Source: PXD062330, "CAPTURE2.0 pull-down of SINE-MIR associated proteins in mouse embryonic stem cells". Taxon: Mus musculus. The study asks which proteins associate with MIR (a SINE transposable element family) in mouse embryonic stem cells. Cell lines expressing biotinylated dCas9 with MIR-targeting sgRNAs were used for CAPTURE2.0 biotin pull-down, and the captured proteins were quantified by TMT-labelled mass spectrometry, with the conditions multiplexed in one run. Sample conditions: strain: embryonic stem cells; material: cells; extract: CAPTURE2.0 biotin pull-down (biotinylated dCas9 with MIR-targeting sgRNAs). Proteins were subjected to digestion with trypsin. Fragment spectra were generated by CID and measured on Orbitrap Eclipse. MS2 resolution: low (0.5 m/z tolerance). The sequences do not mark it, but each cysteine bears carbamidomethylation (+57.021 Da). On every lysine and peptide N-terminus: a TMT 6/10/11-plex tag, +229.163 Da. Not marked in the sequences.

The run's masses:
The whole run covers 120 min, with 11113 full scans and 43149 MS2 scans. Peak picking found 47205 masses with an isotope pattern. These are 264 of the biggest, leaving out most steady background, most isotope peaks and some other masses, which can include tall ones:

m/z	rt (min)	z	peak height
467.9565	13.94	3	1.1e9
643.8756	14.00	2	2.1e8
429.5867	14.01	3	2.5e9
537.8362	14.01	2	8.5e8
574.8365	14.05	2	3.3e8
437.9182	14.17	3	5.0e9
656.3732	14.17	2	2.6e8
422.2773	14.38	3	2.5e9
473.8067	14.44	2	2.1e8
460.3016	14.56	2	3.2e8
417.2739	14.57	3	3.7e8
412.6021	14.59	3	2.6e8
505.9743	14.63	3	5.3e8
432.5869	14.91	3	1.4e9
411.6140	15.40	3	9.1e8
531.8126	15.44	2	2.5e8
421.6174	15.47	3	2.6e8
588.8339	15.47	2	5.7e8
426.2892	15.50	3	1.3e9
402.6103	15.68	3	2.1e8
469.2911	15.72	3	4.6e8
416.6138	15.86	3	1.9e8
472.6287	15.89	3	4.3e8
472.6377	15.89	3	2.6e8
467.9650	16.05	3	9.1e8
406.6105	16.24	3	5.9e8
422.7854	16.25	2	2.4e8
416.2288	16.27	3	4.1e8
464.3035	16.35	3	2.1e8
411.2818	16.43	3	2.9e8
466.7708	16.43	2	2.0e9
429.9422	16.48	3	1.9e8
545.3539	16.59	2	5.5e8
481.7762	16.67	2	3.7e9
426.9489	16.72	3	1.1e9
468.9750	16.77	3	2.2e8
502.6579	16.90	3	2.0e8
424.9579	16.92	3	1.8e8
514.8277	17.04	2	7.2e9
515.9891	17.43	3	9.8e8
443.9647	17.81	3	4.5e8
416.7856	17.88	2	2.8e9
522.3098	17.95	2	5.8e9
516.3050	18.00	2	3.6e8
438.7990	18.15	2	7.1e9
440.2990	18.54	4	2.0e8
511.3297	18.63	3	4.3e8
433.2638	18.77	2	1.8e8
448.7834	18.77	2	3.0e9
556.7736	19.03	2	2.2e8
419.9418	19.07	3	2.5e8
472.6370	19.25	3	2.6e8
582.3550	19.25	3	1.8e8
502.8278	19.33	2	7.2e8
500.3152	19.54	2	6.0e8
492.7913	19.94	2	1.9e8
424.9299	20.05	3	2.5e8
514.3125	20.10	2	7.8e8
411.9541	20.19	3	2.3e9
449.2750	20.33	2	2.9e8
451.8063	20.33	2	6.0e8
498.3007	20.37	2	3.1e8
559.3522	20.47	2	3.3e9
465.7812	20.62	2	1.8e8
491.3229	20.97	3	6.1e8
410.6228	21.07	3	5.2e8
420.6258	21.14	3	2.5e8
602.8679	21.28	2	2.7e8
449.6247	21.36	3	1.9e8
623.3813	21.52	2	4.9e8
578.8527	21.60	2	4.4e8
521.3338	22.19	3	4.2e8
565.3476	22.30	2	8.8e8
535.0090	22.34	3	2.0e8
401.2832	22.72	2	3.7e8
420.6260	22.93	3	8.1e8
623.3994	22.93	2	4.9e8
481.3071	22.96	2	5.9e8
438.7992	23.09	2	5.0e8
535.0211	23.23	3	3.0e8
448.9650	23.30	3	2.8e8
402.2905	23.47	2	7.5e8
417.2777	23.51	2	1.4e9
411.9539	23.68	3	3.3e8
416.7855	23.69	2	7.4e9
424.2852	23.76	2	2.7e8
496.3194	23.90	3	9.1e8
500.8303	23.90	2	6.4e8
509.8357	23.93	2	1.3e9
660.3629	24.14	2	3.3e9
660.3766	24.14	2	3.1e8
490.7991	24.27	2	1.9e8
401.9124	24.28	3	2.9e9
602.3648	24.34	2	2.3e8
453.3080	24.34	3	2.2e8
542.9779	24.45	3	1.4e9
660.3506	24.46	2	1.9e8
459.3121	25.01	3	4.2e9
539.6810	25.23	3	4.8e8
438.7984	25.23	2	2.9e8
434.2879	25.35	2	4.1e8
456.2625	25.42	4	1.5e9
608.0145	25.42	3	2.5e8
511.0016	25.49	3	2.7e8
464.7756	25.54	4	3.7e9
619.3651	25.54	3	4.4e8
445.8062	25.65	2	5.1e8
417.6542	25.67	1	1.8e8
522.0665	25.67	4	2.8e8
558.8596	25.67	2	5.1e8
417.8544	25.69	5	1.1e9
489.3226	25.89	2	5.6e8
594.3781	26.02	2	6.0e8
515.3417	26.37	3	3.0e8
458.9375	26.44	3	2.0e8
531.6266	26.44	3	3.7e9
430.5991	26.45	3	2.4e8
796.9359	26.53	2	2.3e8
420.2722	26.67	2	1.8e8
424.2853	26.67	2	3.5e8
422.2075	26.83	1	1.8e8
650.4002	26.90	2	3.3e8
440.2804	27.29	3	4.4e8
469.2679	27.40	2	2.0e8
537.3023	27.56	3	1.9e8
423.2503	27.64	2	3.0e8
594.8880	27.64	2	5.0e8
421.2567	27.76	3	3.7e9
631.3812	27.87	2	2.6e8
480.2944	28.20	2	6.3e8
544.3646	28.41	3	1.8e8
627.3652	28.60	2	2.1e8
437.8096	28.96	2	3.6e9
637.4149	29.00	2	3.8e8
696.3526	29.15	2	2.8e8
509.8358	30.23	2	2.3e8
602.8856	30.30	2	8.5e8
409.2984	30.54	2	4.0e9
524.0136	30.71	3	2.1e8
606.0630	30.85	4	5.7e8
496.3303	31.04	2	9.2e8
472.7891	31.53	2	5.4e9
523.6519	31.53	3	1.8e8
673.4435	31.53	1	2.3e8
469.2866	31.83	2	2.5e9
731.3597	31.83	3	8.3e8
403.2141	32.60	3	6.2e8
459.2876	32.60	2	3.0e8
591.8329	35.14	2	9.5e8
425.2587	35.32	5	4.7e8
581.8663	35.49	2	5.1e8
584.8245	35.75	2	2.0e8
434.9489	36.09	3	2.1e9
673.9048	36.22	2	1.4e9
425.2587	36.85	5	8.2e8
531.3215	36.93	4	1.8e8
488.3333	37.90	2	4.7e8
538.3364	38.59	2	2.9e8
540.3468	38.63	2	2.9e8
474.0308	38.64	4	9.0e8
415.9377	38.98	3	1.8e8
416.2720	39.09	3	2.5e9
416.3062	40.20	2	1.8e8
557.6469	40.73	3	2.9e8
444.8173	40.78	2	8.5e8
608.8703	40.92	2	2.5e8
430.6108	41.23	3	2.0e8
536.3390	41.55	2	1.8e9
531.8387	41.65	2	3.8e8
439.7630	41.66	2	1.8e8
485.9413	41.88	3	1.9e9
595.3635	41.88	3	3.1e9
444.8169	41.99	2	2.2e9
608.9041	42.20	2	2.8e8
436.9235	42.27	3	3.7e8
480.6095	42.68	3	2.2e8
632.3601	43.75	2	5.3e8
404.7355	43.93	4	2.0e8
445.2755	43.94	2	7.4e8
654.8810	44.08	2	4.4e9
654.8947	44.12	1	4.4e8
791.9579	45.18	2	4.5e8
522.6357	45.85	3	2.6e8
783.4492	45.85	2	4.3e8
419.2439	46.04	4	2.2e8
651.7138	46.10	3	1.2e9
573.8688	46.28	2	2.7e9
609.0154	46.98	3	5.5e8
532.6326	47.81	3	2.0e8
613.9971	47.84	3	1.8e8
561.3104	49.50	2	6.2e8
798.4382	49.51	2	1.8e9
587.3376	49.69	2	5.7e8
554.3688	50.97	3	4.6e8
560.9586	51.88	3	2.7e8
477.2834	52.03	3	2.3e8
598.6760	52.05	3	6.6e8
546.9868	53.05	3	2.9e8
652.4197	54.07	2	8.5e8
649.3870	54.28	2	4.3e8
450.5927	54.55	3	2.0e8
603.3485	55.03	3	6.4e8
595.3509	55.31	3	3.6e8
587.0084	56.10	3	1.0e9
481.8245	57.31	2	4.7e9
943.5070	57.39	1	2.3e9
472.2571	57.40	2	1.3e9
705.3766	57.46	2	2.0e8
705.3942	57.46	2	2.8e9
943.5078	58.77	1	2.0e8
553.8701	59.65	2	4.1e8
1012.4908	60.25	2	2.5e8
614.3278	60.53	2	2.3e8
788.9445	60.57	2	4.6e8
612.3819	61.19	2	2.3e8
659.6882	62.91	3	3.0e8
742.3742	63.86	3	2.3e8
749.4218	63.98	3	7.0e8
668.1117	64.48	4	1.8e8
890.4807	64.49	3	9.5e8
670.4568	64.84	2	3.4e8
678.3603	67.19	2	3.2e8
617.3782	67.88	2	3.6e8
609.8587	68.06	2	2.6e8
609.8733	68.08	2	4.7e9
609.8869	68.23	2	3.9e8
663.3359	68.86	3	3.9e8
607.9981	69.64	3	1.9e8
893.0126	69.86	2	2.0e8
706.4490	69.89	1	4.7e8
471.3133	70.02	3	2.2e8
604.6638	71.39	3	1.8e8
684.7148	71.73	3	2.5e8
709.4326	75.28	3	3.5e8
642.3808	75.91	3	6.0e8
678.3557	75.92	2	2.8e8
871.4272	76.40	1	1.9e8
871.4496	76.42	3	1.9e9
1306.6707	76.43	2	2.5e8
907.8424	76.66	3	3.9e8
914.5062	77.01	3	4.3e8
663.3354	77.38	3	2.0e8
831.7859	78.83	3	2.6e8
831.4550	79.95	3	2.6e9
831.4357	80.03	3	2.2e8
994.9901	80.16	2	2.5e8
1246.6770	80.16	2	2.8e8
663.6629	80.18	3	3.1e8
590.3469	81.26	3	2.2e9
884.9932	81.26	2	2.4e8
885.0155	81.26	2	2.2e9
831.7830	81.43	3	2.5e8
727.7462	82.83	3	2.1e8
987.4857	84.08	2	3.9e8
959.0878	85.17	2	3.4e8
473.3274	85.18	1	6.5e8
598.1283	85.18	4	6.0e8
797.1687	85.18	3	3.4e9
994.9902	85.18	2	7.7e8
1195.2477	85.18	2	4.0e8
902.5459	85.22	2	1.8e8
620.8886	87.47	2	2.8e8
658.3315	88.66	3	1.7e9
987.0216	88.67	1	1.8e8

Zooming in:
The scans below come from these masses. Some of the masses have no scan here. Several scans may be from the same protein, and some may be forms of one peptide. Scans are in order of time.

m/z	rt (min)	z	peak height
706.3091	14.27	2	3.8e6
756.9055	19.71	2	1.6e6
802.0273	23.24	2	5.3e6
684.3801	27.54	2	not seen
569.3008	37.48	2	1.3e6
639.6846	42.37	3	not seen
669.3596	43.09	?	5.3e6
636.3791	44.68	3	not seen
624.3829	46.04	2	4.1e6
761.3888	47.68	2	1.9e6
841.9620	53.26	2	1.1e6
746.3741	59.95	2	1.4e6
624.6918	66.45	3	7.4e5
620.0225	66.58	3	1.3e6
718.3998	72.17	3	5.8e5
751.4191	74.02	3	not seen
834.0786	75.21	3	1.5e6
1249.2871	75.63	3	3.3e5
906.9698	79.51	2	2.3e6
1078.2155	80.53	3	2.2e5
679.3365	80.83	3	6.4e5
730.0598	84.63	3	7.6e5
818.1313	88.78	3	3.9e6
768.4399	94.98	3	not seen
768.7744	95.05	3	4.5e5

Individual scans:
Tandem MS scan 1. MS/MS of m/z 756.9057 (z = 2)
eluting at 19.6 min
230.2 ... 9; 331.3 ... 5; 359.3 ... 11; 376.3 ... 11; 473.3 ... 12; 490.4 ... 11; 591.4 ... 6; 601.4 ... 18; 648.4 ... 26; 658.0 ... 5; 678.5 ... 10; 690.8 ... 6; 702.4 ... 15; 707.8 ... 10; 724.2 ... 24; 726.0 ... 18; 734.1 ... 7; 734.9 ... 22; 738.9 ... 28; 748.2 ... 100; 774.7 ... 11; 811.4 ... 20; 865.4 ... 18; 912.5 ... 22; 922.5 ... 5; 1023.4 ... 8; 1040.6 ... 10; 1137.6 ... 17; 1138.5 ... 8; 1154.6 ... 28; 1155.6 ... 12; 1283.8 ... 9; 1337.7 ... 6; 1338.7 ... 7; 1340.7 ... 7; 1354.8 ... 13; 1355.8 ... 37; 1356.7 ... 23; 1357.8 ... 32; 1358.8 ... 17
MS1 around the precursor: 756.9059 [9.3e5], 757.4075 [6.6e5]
Fragment assignments:
| m/z | ion |
|---|---|
| 376.3 | y(1) +K |
| 490.4 | y(2) +N |
| 591.4 | y(3) +T |
| 648.4 | y(4) +G |
| 811.4 | y(5) +Y |
| 912.5 | y(6) +T |
| 1040.6 | y(7) +Q |
| 1154.6 | y(8) +N |
| 359.3 | b(1) +E |
| 473.3 | b(2) +N |
| 601.4 | b(3) +Q |
| 702.4 | b(4) +T |
| 865.4 | b(5) +Y |
| 922.5 | b(6) +G |
| 1023.4 | b(7) +T |
| 1137.6 | b(8) +N |
| 331.3 | a(1) |
| 748.2 | precursor-H2O^2 |
| 1138.5 | b(8) iso1 |
| 1155.6 | y(8) iso1 |
Ranking:
1. ENQTYGTNK | 99%
Protein: Kinesin-like protein KIF23 (Kif23, E9Q5G3)

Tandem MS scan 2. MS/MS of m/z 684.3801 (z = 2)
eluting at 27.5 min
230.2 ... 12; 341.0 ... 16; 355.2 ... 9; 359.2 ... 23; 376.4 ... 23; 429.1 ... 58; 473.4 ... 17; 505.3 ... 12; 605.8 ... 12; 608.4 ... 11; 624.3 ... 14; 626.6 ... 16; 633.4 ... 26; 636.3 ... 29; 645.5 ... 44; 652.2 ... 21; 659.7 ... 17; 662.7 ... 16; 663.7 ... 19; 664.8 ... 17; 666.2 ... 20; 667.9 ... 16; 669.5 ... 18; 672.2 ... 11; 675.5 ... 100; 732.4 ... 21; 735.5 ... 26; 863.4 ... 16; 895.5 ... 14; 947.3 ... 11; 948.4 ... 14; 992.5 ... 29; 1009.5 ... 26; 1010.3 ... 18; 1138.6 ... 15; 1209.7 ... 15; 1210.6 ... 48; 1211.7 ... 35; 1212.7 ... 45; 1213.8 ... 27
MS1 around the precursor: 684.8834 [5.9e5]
Fragment assignments:
| m/z | ion |
|---|---|
| 376.4 | y(1) +K |
| 505.3 | y(2) +E |
| 633.4 | y(3) +Q |
| 732.4 | y(4) +V |
| 895.5 | y(5) +Y |
| 1009.5 | y(6) +N |
| 359.2 | b(1) +E |
| 473.4 | b(2) +N |
| 636.3 | b(3) +Y |
| 735.5 | b(4) +V |
| 863.4 | b(5) +Q |
| 992.5 | b(6) +E |
| 608.4 | a(3) |
| 675.5 | precursor-H2O^2 |
| 1010.3 | y(6) iso1 |
Ranking:
1. ENYVQEK | 99%
Protein: Kinesin-like protein KIF23 (Kif23, E9Q5G3)

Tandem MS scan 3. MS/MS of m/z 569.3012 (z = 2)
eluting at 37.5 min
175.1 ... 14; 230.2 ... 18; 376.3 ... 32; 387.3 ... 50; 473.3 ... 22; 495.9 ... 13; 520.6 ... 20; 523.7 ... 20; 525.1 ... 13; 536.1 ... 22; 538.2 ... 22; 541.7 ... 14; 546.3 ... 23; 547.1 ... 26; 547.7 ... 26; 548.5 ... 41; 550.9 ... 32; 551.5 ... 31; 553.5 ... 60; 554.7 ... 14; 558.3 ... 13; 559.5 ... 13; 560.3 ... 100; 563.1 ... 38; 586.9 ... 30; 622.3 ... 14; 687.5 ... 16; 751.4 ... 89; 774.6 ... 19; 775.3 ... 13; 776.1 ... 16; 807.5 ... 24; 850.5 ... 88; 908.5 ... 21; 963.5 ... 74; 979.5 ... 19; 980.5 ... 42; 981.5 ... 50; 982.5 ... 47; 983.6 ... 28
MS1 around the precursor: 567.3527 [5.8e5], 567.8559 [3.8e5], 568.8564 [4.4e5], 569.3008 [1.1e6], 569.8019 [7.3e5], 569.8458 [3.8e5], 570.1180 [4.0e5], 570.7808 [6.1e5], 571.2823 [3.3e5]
Fragment assignments:
| m/z | ion |
|---|---|
| 175.1 | y(1) +R |
| 387.3 | y(3) +VL |
| 807.5 | y(6) +CME |
| 622.3 | b(3) +TCM |
| 751.4 | b(4) +E |
| 850.5 | b(5) +V |
| 963.5 | b(6) +L |
| 473.3 | b(2)-H2O |
| 560.3 | precursor-H2O^2 |
Ranking:
1. TCMEVLR | 95%
Protein: Kinesin-like protein KIF23 (Kif23, E9Q5G3)

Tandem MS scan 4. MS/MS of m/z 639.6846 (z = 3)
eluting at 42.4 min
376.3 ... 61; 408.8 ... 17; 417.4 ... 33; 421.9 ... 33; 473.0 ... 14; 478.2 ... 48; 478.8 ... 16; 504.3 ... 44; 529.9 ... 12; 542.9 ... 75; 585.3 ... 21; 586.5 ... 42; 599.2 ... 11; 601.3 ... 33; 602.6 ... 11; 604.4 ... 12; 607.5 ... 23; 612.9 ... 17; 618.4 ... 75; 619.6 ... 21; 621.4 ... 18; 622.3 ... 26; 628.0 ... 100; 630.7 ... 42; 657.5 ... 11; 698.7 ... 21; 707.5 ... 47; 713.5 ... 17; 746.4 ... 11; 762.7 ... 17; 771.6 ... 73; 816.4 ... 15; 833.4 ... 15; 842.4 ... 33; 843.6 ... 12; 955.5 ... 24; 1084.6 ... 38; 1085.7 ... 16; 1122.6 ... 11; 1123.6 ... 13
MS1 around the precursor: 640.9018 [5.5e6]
Fragment assignments:
| m/z | ion |
|---|---|
| 376.3 | y(1) +K |
| 504.3 | y(2) +Q |
| 618.4 | y(3) +N |
| 746.4 | y(4) +Q |
| 833.4 | y(5) +S |
| 417.4 | y(5)^2 |
| 585.3 | b(3) +NLQ |
| 713.5 | b(4) +Q |
| 842.4 | b(5) +E |
| 421.9 | b(5)^2 |
| 955.5 | b(6) +L |
| 478.2 | b(6)^2 |
| 1084.6 | b(7) +E |
| 542.9 | b(7)^2 |
| 586.5 | b(8)^2 +S |
| 707.5 | b(10)^2 +QN |
| 771.6 | b(11)^2 +Q |
| 601.3 | y(3)-NH3 |
| 816.4 | y(5)-NH3 |
| 473.0 | y(6)-H2O^2 |
| 619.6 | y(3) iso1 |
| 843.6 | b(5) iso1 |
| 1085.7 | b(7) iso1 |
Ranking:
1. NLQQELESQNQK | 99%
Protein: Kinesin-like protein KIF23 (Kif23, E9Q5G3)

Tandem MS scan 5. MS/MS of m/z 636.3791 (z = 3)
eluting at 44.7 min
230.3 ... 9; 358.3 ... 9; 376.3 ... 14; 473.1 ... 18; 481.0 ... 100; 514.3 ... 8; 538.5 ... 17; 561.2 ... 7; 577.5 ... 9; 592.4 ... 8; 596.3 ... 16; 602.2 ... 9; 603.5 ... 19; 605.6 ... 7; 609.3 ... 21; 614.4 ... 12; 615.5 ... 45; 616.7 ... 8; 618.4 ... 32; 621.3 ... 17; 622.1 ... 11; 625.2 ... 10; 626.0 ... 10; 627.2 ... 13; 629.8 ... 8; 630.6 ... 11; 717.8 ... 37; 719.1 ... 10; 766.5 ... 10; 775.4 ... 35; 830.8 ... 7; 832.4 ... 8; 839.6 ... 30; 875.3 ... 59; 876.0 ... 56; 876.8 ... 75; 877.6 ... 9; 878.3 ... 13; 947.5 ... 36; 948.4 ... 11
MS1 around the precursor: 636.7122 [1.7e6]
Fragment assignments:
| m/z | ion |
|---|---|
| 376.3 | y(1) +K |
| 481.0 | y(4)^2 +LNK |
| 538.5 | y(5)^2 +D |
| 719.1 | y(8)^2 +MTE |
| 775.4 | y(9)^2 +L |
| 602.2 | b(3) +QLM |
| 832.4 | b(5) +TE |
| 947.5 | b(6) +D |
| 358.3 | b(1) or y(1)-H2O |
| 766.5 | b(9)^2 or y(9)-H2O^2 |
| 630.6 | precursor-H2O^3 |
| 948.4 | b(6) iso1 |
Ranking:
1. QLMTEDLNKK | 98%
Protein: Kinesin-like protein KIF23 (Kif23, E9Q5G3)

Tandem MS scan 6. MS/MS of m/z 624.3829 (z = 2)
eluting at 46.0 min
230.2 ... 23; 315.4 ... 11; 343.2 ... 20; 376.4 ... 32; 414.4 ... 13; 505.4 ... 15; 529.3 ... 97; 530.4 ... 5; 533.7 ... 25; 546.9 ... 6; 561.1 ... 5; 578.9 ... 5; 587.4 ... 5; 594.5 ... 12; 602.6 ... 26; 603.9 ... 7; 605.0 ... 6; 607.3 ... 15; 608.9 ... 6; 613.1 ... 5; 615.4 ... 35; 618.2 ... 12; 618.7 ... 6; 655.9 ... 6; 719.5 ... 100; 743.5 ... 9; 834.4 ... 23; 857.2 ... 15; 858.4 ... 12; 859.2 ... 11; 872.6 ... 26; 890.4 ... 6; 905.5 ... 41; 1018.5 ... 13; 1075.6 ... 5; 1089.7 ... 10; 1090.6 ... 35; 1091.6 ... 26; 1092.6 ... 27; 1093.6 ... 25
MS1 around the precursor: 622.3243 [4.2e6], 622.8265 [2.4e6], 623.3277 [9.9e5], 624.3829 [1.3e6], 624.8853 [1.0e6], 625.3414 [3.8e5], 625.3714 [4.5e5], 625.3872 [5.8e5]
Fragment assignments:
| m/z | ion |
|---|---|
| 376.4 | y(1) +K |
| 505.4 | y(2) +E |
| 618.2 | y(3) +L |
| 719.5 | y(4) +T |
| 834.4 | y(5) +D |
| 905.5 | y(6) +A |
| 343.2 | b(1) +L |
| 414.4 | b(2) +A |
| 529.3 | b(3) +D |
| 743.5 | b(5) +TL |
| 872.6 | b(6) +E |
| 315.4 | a(1) |
| 615.4 | precursor-H2O^2 |
| 530.4 | b(3) iso1 |
Ranking:
1. LADTLEK | 99%
Protein: Kinesin-like protein KIF23 (Kif23, E9Q5G3)

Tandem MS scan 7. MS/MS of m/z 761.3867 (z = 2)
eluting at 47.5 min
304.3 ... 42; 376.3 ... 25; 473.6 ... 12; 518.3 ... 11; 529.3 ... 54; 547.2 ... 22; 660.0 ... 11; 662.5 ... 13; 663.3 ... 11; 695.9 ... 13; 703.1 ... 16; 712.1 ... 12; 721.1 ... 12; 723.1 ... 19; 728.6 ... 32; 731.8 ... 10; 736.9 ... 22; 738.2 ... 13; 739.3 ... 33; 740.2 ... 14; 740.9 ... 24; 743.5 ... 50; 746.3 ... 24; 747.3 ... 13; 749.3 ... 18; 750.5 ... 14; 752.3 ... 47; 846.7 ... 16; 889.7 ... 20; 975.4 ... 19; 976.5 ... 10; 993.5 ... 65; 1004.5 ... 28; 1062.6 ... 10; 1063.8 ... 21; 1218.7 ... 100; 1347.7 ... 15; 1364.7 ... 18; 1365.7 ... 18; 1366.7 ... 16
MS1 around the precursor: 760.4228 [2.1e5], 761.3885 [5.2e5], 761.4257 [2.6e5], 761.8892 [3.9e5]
Fragment assignments:
| m/z | ion |
|---|---|
| 304.3 | y(2) +ER |
| 518.3 | y(4) +VD |
| 993.5 | y(8) |
| 529.3 | b(3) +ALD |
| 728.6 | b(5) +AQ |
| 1004.5 | b(7) +FE |
| 1218.7 | b(9) +VD |
| 1347.7 | b(10) +E |
| 975.4 | y(8)-H2O |
| 752.3 | precursor-H2O^2 |
Ranking:
1. ALDAQFEVDER | 90%
Protein: Telomeric repeat-binding factor 1 (Terf1, P70371)

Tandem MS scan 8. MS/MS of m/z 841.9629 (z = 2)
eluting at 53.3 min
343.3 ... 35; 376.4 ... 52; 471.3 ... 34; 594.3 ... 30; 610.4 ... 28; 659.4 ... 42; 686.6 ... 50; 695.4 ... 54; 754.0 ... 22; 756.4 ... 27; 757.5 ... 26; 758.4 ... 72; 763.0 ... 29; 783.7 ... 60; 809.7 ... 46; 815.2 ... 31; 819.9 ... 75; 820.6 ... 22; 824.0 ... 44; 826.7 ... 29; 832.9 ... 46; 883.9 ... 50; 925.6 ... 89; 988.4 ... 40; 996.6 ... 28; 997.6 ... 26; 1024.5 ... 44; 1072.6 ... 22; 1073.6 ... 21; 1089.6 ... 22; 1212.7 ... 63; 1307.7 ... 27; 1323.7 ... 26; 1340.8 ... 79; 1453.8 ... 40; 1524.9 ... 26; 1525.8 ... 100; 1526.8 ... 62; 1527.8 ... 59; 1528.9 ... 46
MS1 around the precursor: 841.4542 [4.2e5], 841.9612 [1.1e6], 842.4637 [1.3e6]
Fragment assignments:
| m/z | ion |
|---|---|
| 376.4 | y(1) +K |
| 594.3 | y(3) +SM |
| 695.4 | y(4) +T |
| 925.6 | y(6) +TE |
| 1024.5 | y(7) +V |
| 1212.7 | y(9) +GM |
| 1340.8 | y(10) +Q |
| 343.3 | b(1) +L |
| 471.3 | b(2) +Q |
| 659.4 | b(4) +GM |
| 758.4 | b(5) +V |
| 988.4 | b(7) +TE |
| 1089.6 | b(8) +T |
| 1307.7 | b(10) +SM |
| 1323.7 | y(10)-NH3 |
| 1072.6 | b(8)-NH3 |
| 832.9 | precursor-H2O^2 |
Ranking:
1. LQGMVTETSMK | 99%
Protein: Kinesin-like protein KIF23 (Kif23, E9Q5G3)

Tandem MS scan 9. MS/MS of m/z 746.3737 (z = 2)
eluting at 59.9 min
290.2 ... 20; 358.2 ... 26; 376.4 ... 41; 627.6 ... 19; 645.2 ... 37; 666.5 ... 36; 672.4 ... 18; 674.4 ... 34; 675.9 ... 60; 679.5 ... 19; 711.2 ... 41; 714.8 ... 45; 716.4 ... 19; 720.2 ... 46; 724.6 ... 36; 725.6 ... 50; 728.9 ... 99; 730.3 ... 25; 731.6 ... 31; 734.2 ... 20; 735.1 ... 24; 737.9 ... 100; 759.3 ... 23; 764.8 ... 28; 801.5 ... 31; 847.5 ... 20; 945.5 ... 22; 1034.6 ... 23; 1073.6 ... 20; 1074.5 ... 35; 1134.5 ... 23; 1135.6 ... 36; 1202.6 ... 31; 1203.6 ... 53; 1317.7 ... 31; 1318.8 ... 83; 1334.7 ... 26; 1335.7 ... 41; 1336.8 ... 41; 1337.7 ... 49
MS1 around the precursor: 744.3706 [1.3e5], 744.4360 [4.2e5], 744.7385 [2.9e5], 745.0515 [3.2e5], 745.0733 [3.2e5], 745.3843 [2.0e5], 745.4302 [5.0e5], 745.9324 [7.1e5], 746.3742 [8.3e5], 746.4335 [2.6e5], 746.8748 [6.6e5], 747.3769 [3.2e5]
Fragment assignments:
| m/z | ion |
|---|---|
| 290.2 | y(2) +DR |
| 734.2 | y(5) +WEE |
| 847.5 | y(6) +L |
| 1134.5 | y(8) +TW |
| 358.2 | b(1) +Q |
| 645.2 | b(3) +TW |
| 1073.6 | b(6) +LWE |
| 1202.6 | b(7) +E |
| 1317.7 | b(8) +D |
| 716.4 | y(5)-H2O |
Ranking:
1. QTWLWEEDR | 99%
Protein: Telomeric repeat-binding factor 1 (Terf1, P70371)

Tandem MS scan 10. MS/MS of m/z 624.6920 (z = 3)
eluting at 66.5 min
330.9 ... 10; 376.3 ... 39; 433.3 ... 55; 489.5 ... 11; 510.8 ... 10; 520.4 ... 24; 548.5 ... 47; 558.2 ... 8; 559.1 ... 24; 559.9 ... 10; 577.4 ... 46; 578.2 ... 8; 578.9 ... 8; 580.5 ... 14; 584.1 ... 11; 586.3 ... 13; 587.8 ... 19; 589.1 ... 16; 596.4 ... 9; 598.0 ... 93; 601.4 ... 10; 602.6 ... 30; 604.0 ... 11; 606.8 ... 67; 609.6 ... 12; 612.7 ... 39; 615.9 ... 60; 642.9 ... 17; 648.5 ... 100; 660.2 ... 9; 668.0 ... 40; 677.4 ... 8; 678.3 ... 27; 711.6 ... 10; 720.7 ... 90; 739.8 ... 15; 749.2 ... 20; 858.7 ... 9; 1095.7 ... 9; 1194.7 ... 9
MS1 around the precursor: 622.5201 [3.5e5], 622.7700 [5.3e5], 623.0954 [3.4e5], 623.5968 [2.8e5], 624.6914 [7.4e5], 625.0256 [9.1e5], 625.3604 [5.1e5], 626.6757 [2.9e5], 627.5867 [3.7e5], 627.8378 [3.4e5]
Fragment assignments:
| m/z | ion |
|---|---|
| 376.3 | y(1) +K |
| 433.3 | y(2) +G |
| 520.4 | y(3) +S |
| 577.4 | y(4) +G |
| 678.3 | y(5) +T |
| 1095.7 | b(8) |
| 548.5 | b(8)^2 |
| 1194.7 | b(9) +V |
| 598.0 | b(9)^2 |
| 648.5 | b(10)^2 +T |
| 720.7 | b(12)^2 +GS |
| 749.2 | b(13)^2 +G |
| 510.8 | b(7)-H2O^2 |
| 589.1 | b(9)-H2O^2 |
| 668.0 | b(11)-H2O^2 |
| 711.6 | b(12)-H2O^2 |
| 578.2 | y(4) iso1 |
Ranking:
1. NGLLFTYGVTGSGK | 90%
Protein: Kinesin-like protein KIF23 (Kif23, E9Q5G3)

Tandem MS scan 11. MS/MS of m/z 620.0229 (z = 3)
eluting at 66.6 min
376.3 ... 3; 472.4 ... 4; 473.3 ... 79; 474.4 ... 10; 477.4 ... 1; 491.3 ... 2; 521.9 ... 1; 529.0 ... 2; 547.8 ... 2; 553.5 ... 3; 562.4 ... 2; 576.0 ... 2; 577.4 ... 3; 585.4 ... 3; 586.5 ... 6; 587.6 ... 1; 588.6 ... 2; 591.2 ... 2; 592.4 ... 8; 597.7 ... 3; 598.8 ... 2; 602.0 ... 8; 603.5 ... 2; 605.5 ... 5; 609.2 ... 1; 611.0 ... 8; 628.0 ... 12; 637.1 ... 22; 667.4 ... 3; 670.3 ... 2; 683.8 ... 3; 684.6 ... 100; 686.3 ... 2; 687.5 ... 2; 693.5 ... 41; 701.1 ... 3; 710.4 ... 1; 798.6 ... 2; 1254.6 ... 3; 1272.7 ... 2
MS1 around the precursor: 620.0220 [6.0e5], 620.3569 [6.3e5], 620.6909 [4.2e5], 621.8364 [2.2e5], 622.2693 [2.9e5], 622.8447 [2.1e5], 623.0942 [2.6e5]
Fragment assignments:
| m/z | ion |
|---|---|
| 376.3 | y(1) +K |
| 473.3 | y(2) +P |
| 1272.7 | b(9) |
| 637.1 | b(9)^2 |
| 693.5 | b(10)^2 +L |
| 670.3 | y(4)-NH3 |
| 553.5 | b(3)-H2O |
| 577.4 | b(8)-H2O^2 |
| 1254.6 | b(9)-H2O |
| 628.0 | b(9)-H2O^2 |
| 684.6 | b(4) or b(10)-H2O^2 |
| 474.4 | y(2) iso1 |
Ranking:
1. LLDINDEETLPK | 99%
Protein: Kinesin-like protein KIF23 (Kif23, E9Q5G3)

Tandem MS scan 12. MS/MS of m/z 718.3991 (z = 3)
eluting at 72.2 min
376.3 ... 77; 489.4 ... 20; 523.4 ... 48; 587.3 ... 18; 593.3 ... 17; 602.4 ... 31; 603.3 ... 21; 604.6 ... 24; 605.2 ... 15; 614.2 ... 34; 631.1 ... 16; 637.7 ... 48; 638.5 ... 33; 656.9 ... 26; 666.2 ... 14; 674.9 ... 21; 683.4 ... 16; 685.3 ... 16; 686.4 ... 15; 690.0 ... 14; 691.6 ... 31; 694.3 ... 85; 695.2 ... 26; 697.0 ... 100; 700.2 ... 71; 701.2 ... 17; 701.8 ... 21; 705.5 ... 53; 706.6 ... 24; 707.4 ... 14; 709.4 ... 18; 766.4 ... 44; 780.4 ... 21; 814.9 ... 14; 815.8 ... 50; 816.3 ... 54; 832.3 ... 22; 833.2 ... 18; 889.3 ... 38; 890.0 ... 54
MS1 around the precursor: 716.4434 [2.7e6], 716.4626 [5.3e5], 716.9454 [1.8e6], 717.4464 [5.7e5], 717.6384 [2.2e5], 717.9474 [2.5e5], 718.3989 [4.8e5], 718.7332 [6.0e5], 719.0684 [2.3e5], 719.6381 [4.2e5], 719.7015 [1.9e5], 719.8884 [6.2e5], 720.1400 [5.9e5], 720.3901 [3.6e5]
Fragment assignments:
| m/z | ion |
|---|---|
| 376.3 | y(1) +K |
| 523.4 | y(2) +F |
| 709.4 | y(4) +DA |
| 766.4 | y(5) +G |
| 602.4 | b(10)^2 |
| 637.7 | b(11)^2 +A |
| 694.3 | b(12)^2 +L |
| 780.4 | b(14)^2 +GD |
| 816.3 | b(15)^2 +A |
| 890.0 | b(16)^2 +F |
Ranking:
1. SQLSLAGSTEALGDAFK | 90%
Protein: Coiled-coil domain containing 71 like (Ccdc71l, E9Q4T4)

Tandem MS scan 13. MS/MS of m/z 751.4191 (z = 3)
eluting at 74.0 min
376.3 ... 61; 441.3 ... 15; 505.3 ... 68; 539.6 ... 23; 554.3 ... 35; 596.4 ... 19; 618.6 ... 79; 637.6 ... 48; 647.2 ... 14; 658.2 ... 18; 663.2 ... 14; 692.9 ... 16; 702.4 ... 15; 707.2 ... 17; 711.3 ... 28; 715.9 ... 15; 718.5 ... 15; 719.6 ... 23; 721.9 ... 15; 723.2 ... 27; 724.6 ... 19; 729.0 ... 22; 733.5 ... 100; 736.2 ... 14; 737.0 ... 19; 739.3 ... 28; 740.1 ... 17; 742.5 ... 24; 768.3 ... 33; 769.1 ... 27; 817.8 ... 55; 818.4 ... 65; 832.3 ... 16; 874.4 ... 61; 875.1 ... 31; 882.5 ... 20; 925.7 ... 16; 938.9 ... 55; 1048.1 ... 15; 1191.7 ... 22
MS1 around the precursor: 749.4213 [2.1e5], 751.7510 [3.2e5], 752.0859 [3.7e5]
Fragment assignments:
| m/z | ion |
|---|---|
| 376.3 | y(1) +K |
| 505.3 | y(2) +E |
| 618.6 | y(3) +L |
| 832.3 | y(5) +DV |
| 733.5 | y(10)^2 |
| 1191.7 | b(8) |
| 596.4 | b(8)^2 |
| 647.2 | b(9)^2 +T |
| 711.3 | b(10)^2 +Q |
| 768.3 | b(11)^2 +D |
| 818.4 | b(12)^2 +V |
| 874.4 | b(13)^2 +L |
| 938.9 | b(14)^2 +E |
| 724.6 | y(10)-H2O^2 |
Ranking:
1. EILSDQYLTQDVLEK | 90%
Protein: Spindle and centriole-associated protein 1 (Spice1, Q8C804)

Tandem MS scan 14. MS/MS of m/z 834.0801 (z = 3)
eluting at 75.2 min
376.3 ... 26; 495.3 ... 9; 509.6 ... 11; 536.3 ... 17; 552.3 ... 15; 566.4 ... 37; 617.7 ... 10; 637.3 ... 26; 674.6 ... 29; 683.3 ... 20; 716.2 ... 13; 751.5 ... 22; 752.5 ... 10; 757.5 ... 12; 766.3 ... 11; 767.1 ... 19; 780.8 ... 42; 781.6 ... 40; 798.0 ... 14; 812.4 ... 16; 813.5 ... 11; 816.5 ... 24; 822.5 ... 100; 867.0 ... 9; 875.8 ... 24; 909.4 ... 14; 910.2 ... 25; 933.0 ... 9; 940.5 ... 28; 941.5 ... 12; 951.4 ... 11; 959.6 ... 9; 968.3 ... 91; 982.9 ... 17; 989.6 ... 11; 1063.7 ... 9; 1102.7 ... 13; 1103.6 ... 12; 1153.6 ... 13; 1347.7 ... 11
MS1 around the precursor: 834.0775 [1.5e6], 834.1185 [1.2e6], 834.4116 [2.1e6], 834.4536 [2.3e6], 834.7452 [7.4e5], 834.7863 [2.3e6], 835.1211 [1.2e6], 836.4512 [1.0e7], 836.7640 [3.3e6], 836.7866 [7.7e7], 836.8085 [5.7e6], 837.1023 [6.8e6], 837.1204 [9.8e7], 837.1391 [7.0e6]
Fragment assignments:
| m/z | ion |
|---|---|
| 376.3 | y(1) +K |
| 536.3 | y(2) +C |
| 683.3 | y(3) +F |
| 812.4 | y(4) +E |
| 940.5 | y(5) +Q |
| 1153.6 | y(7) +NV |
| 552.3 | b(8)^2 |
| 617.7 | b(9)^2 +M |
| 1347.7 | b(10) +I |
| 674.6 | b(10)^2 |
| 780.8 | b(12)^2 +NV |
| 909.4 | b(14)^2 +QE |
| 982.9 | b(15)^2 +F |
| 813.5 | y(4) iso1 |
| 941.5 | y(5) iso1 |
Ranking:
1. QADPEFADMINVQEFCK | 90%
Protein: Kinesin-like protein KIF23 (Kif23, E9Q5G3)

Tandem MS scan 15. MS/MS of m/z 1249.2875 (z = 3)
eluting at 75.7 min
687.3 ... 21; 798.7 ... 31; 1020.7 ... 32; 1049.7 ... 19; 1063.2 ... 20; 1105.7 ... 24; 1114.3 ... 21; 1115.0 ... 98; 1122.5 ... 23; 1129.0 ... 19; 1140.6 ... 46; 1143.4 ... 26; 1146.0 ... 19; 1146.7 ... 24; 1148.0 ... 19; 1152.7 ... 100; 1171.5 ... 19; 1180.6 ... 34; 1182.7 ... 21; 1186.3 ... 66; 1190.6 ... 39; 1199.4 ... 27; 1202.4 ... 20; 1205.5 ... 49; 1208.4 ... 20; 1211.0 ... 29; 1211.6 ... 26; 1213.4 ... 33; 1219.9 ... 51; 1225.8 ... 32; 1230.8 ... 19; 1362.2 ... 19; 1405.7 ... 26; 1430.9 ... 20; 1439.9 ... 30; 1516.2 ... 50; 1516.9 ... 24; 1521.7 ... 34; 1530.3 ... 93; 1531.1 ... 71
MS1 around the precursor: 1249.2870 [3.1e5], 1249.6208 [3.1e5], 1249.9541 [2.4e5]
Fragment assignments: none made
Ranking: no peptide assigned

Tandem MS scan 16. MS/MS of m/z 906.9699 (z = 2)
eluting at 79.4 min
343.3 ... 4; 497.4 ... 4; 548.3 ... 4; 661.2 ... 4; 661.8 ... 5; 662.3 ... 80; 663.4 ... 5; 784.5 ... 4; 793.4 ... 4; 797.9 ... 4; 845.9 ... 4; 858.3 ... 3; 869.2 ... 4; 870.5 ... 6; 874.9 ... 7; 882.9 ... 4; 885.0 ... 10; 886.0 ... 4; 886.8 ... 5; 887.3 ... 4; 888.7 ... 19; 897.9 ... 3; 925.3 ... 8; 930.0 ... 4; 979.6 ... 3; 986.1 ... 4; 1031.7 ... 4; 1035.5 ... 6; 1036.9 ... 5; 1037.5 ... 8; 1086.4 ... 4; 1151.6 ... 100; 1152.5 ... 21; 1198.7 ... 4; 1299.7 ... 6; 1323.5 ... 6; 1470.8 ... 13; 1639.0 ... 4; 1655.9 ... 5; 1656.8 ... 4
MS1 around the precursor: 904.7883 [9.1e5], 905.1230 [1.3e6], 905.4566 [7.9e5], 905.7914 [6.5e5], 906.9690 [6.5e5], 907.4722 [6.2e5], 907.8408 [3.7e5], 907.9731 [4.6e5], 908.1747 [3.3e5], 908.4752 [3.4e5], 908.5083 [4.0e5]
Fragment assignments:
| m/z | ion |
|---|---|
| 925.3 | y(7) |
| 1151.6 | y(9) +PE |
| 1323.5 | y(11) +GD |
| 1470.8 | y(12) +F |
| 343.3 | b(1) +I |
| 662.3 | b(4) +FGD |
| 888.7 | b(6) +PE |
| 1035.5 | b(7) +F |
| 1198.7 | b(8) +Y |
| 1299.7 | b(9) +T |
| 1639.0 | b(12) +PLE |
| 497.4 | y(4)-NH3 |
| 1037.5 | y(8)-NH3 |
| 870.5 | b(6)-H2O |
| 663.4 | b(4) iso1 |
| 1152.5 | y(9) iso1 |
Ranking:
1. IFGDPEFYTPLER | 99%
Protein: Telomeric repeat-binding factor 1 (Terf1, P70371)

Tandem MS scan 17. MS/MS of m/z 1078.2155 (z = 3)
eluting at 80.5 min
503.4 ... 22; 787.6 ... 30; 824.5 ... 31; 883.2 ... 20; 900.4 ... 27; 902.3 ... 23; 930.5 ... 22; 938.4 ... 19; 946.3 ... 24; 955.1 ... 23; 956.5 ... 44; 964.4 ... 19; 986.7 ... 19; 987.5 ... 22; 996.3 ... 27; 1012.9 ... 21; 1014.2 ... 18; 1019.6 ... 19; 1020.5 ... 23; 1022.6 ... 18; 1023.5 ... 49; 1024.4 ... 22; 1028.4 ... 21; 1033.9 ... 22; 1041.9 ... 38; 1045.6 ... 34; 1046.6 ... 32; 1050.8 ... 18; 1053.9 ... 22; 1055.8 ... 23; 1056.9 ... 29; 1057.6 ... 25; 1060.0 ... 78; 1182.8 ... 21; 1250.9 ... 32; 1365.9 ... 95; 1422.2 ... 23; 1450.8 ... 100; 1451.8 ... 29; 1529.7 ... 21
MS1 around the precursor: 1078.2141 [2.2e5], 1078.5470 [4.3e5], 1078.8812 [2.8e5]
Fragment assignments:
| m/z | ion |
|---|---|
| 503.4 | y(4) |
| 787.6 | y(7) +GQV |
| 900.4 | y(8) +L |
| 956.5 | y(17)^2 |
| 1050.8 | b(8) |
| 1250.9 | b(10) +EA |
| 1450.8 | b(12) +AE |
| 955.1 | b(16)^2 |
| 1041.9 | b(18)^2 +SS |
| 1365.9 | b(24)^2 |
| 1422.2 | b(25)^2 +L |
| 1045.6 | y(9)-H2O |
| 883.2 | y(16)-H2O^2 |
| 1022.6 | a(8) |
| 1529.7 | b(27)^2 or b(13)-H2O |
| 1451.8 | b(12) iso1 |
Ranking:
1. IQAGPQPEEAAEPVDFSSSYLGQVLNTR | 90%
Protein: Spindle and centriole-associated protein 1 (Spice1, Q8C804)

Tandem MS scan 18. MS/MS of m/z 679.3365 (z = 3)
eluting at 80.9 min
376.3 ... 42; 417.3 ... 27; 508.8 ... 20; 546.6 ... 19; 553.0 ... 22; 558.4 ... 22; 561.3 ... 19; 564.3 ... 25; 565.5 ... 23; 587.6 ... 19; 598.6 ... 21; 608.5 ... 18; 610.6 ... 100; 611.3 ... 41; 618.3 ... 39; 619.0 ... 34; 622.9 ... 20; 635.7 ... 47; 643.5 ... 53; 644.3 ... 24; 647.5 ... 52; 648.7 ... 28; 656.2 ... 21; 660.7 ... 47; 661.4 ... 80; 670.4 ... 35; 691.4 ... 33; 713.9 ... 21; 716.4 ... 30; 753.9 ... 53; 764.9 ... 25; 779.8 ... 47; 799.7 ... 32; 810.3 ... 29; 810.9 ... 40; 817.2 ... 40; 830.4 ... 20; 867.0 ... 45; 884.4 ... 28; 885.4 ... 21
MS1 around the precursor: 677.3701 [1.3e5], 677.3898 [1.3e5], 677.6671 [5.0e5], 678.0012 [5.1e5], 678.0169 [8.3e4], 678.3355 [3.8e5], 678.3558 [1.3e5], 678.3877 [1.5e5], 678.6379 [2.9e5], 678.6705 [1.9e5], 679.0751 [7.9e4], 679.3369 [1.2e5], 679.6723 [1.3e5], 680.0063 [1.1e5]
Fragment assignments:
| m/z | ion |
|---|---|
| 417.3 | y(3) +LER |
| 716.4 | y(6) +DAL |
| 553.0 | y(9)^2 +CEV |
| 691.4 | b(4) |
| 546.6 | b(7)^2 +IQC |
| 611.3 | b(8)^2 +E |
| 660.7 | b(9)^2 +V |
| 753.9 | b(11)^2 +DA |
| 810.3 | b(12)^2 +L |
| 867.0 | b(13)^2 +L |
Ranking:
1. NSMEIQCEVDALLER | 90%
Protein: Kinesin-like protein KIF23 (Kif23, E9Q5G3)

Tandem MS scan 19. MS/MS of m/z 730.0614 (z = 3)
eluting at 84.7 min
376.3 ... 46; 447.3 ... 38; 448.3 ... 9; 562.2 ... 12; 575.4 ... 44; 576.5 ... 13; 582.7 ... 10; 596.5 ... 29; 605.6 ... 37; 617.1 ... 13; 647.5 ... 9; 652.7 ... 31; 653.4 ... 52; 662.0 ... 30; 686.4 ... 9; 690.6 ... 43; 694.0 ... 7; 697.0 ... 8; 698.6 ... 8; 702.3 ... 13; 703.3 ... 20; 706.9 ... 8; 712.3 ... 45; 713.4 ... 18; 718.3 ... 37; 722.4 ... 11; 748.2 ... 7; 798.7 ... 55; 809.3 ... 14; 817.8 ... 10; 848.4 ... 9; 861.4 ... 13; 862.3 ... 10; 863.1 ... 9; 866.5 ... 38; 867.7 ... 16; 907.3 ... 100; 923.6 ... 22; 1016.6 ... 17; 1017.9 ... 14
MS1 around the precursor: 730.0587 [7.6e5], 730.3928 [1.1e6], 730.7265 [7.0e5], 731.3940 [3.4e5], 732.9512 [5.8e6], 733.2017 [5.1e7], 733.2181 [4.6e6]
Fragment assignments:
| m/z | ion |
|---|---|
| 376.3 | y(1) +K |
| 447.3 | y(2) +A |
| 575.4 | y(3) +Q |
| 722.4 | y(4) +F |
| 809.3 | y(5) +S |
| 866.5 | y(6) +G |
| 748.2 | b(4) |
| 861.4 | b(5) +I |
| 562.2 | b(7)^2 +FN |
| 605.6 | b(8)^2 +S |
| 662.0 | b(9)^2 +I |
| 690.6 | b(10)^2 +G |
| 907.3 | b(14)^2 |
| 848.4 | y(6)-H2O |
| 596.5 | b(8)-H2O^2 |
| 448.3 | y(2) iso1 |
| 576.5 | y(3) iso1 |
Ranking:
1. CLNMIFNSIGSFQAK | 99%
Protein: Kinesin-like protein KIF23 (Kif23, E9Q5G3)

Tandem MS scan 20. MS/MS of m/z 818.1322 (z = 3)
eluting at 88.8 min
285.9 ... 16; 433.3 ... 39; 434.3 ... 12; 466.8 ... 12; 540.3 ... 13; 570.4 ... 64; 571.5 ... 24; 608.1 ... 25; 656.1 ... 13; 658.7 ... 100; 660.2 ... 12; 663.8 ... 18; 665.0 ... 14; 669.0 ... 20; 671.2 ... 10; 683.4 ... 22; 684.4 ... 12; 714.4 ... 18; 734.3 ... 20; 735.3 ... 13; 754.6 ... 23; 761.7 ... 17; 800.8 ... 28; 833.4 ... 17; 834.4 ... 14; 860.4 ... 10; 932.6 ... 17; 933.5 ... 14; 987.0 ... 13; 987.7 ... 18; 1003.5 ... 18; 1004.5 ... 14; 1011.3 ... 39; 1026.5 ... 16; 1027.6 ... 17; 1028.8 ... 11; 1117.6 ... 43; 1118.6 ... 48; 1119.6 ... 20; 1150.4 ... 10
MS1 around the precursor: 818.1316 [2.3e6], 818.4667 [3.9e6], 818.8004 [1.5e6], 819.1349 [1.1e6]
Fragment assignments:
| m/z | ion |
|---|---|
| 433.3 | y(2) +GK |
| 570.4 | y(3) +H |
| 285.9 | y(3)^2 |
| 683.4 | y(4) +I |
| 1026.5 | y(7) +DDL |
| 860.4 | y(14)^2 |
| 734.3 | b(4) |
| 833.4 | b(5) +V |
| 932.6 | b(6) +V |
| 1003.5 | b(7) +A |
| 1117.6 | b(8) +N |
| 608.1 | b(9)^2 +P |
| 714.4 | b(11)^2 +LV |
| 434.3 | y(2) iso1 |
| 571.5 | y(3) iso1 |
| 684.4 | y(4) iso1 |
| 1004.5 | b(7) iso1 |
Ranking:
1. ELFDVVANPLVDDLIHGK | 99%
Protein: Kinesin-like protein KIF23 (Kif23, E9Q5G3)

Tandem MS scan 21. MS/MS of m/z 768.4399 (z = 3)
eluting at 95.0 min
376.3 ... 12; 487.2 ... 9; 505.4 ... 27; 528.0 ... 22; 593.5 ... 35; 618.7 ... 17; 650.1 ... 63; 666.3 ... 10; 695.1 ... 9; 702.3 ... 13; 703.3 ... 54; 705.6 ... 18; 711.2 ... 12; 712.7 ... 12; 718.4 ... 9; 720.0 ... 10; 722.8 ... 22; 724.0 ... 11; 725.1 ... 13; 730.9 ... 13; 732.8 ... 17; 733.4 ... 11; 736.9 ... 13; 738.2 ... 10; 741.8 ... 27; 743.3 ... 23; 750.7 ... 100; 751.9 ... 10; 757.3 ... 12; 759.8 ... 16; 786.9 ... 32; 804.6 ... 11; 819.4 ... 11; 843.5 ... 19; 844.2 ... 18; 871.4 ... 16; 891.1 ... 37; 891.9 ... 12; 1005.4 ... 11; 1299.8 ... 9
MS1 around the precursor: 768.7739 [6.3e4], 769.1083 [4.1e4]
Fragment assignments:
| m/z | ion |
|---|---|
| 376.3 | y(1) +K |
| 505.4 | y(2) +E |
| 618.7 | y(3) +I |
| 705.6 | y(4) +S |
| 819.4 | y(5) +N |
| 528.0 | b(8)^2 |
| 593.5 | b(9)^2 +M |
| 650.1 | b(10)^2 +I |
| 743.3 | b(11)^2 +W |
| 843.5 | b(13)^2 +NS |
| 891.1 | b(14)-H2O^2 |
Ranking:
1. ITPLESALMIWNSIEK | 90%
Protein: Telomeric repeat-binding factor 1 (Terf1, P70371)

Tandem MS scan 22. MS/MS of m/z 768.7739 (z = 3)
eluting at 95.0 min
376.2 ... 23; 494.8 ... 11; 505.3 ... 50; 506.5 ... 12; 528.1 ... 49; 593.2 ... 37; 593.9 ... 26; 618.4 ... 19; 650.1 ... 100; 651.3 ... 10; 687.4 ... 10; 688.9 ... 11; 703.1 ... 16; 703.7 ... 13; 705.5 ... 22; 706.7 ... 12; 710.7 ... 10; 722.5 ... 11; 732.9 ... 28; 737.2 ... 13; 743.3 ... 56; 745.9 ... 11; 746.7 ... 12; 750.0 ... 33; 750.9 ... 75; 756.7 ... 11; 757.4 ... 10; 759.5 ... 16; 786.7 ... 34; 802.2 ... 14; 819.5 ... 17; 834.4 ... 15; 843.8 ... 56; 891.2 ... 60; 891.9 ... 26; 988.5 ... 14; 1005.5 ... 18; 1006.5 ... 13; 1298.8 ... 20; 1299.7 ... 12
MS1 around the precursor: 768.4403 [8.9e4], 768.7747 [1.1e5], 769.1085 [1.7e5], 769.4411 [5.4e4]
Fragment assignments:
| m/z | ion |
|---|---|
| 376.2 | y(1) +K |
| 505.3 | y(2) +E |
| 618.4 | y(3) +I |
| 705.5 | y(4) +S |
| 819.5 | y(5) +N |
| 1005.5 | y(6) +W |
| 528.1 | b(8)^2 |
| 593.2 | b(9)^2 +M |
| 1298.8 | b(10) +I |
| 650.1 | b(10)^2 |
| 743.3 | b(11)^2 +W |
| 843.8 | b(13)^2 +NS |
| 687.4 | y(4)-H2O |
| 988.5 | y(6)-NH3 |
| 891.2 | b(14)-H2O^2 |
| 506.5 | y(2) iso1 |
| 1006.5 | y(6) iso1 |
| 1299.7 | b(10) iso1 |
Ranking:
1. ITPLESALMIWNSIEK isolated at M+1 | 90%
Protein: Telomeric repeat-binding factor 1 (Terf1, P70371)

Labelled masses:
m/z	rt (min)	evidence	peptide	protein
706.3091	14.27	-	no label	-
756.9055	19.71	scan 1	ENQTYGTNK	Kif23
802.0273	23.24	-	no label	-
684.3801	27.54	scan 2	ENYVQEK	Kif23
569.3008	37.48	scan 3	TCMEVLR	Kif23
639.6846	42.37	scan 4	NLQQELESQNQK	Kif23
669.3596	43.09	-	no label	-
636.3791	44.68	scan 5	QLMTEDLNKK	Kif23
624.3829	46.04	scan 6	LADTLEK	Kif23
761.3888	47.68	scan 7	ALDAQFEVDER	Terf1
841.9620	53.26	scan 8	LQGMVTETSMK	Kif23
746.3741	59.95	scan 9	QTWLWEEDR	Terf1
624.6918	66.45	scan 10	NGLLFTYGVTGSGK	Kif23
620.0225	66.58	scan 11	LLDINDEETLPK	Kif23
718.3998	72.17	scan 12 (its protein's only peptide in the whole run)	SQLSLAGSTEALGDAFK	Ccdc71l (rests on one peptide)
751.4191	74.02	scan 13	EILSDQYLTQDVLEK	Spice1
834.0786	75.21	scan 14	QADPEFADMINVQEFCK	Kif23
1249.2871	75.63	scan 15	no label	-
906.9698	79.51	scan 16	IFGDPEFYTPLER	Terf1
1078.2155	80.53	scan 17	IQAGPQPEEAAEPVDFSSSYLGQVLNTR	Spice1
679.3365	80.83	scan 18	NSMEIQCEVDALLER	Kif23
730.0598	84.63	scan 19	CLNMIFNSIGSFQAK	Kif23
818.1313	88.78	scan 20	ELFDVVANPLVDDLIHGK	Kif23
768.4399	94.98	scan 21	ITPLESALMIWNSIEK	Terf1
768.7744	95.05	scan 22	ITPLESALMIWNSIEK isolated at M+1	Terf1

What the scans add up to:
- Scans 1, 2, 3, 4, 5, 6, 8, 10, 11, 14, 18, 19 and 20: 13 peptides of Kinesin-like protein KIF23 (Kif23, E9Q5G3). These scans cover residues 87-118, 135-149, 159-173, 190-206, 369-384, 486-504, 510-519, 538-544, 589-600 and 615-625 of its 953 residues.
- Scans 7, 9, 16, 21 and 22: 4 peptides of Telomeric repeat-binding factor 1 (Terf1, P70371). These scans cover residues 124-150, 187-199 and 368-376 of its 421 residues.
- Scans 13 and 17: 2 peptides of Spindle and centriole-associated protein 1 (Spice1, Q8C804). These scans cover residues 96-110 and 263-290 of its 860 residues.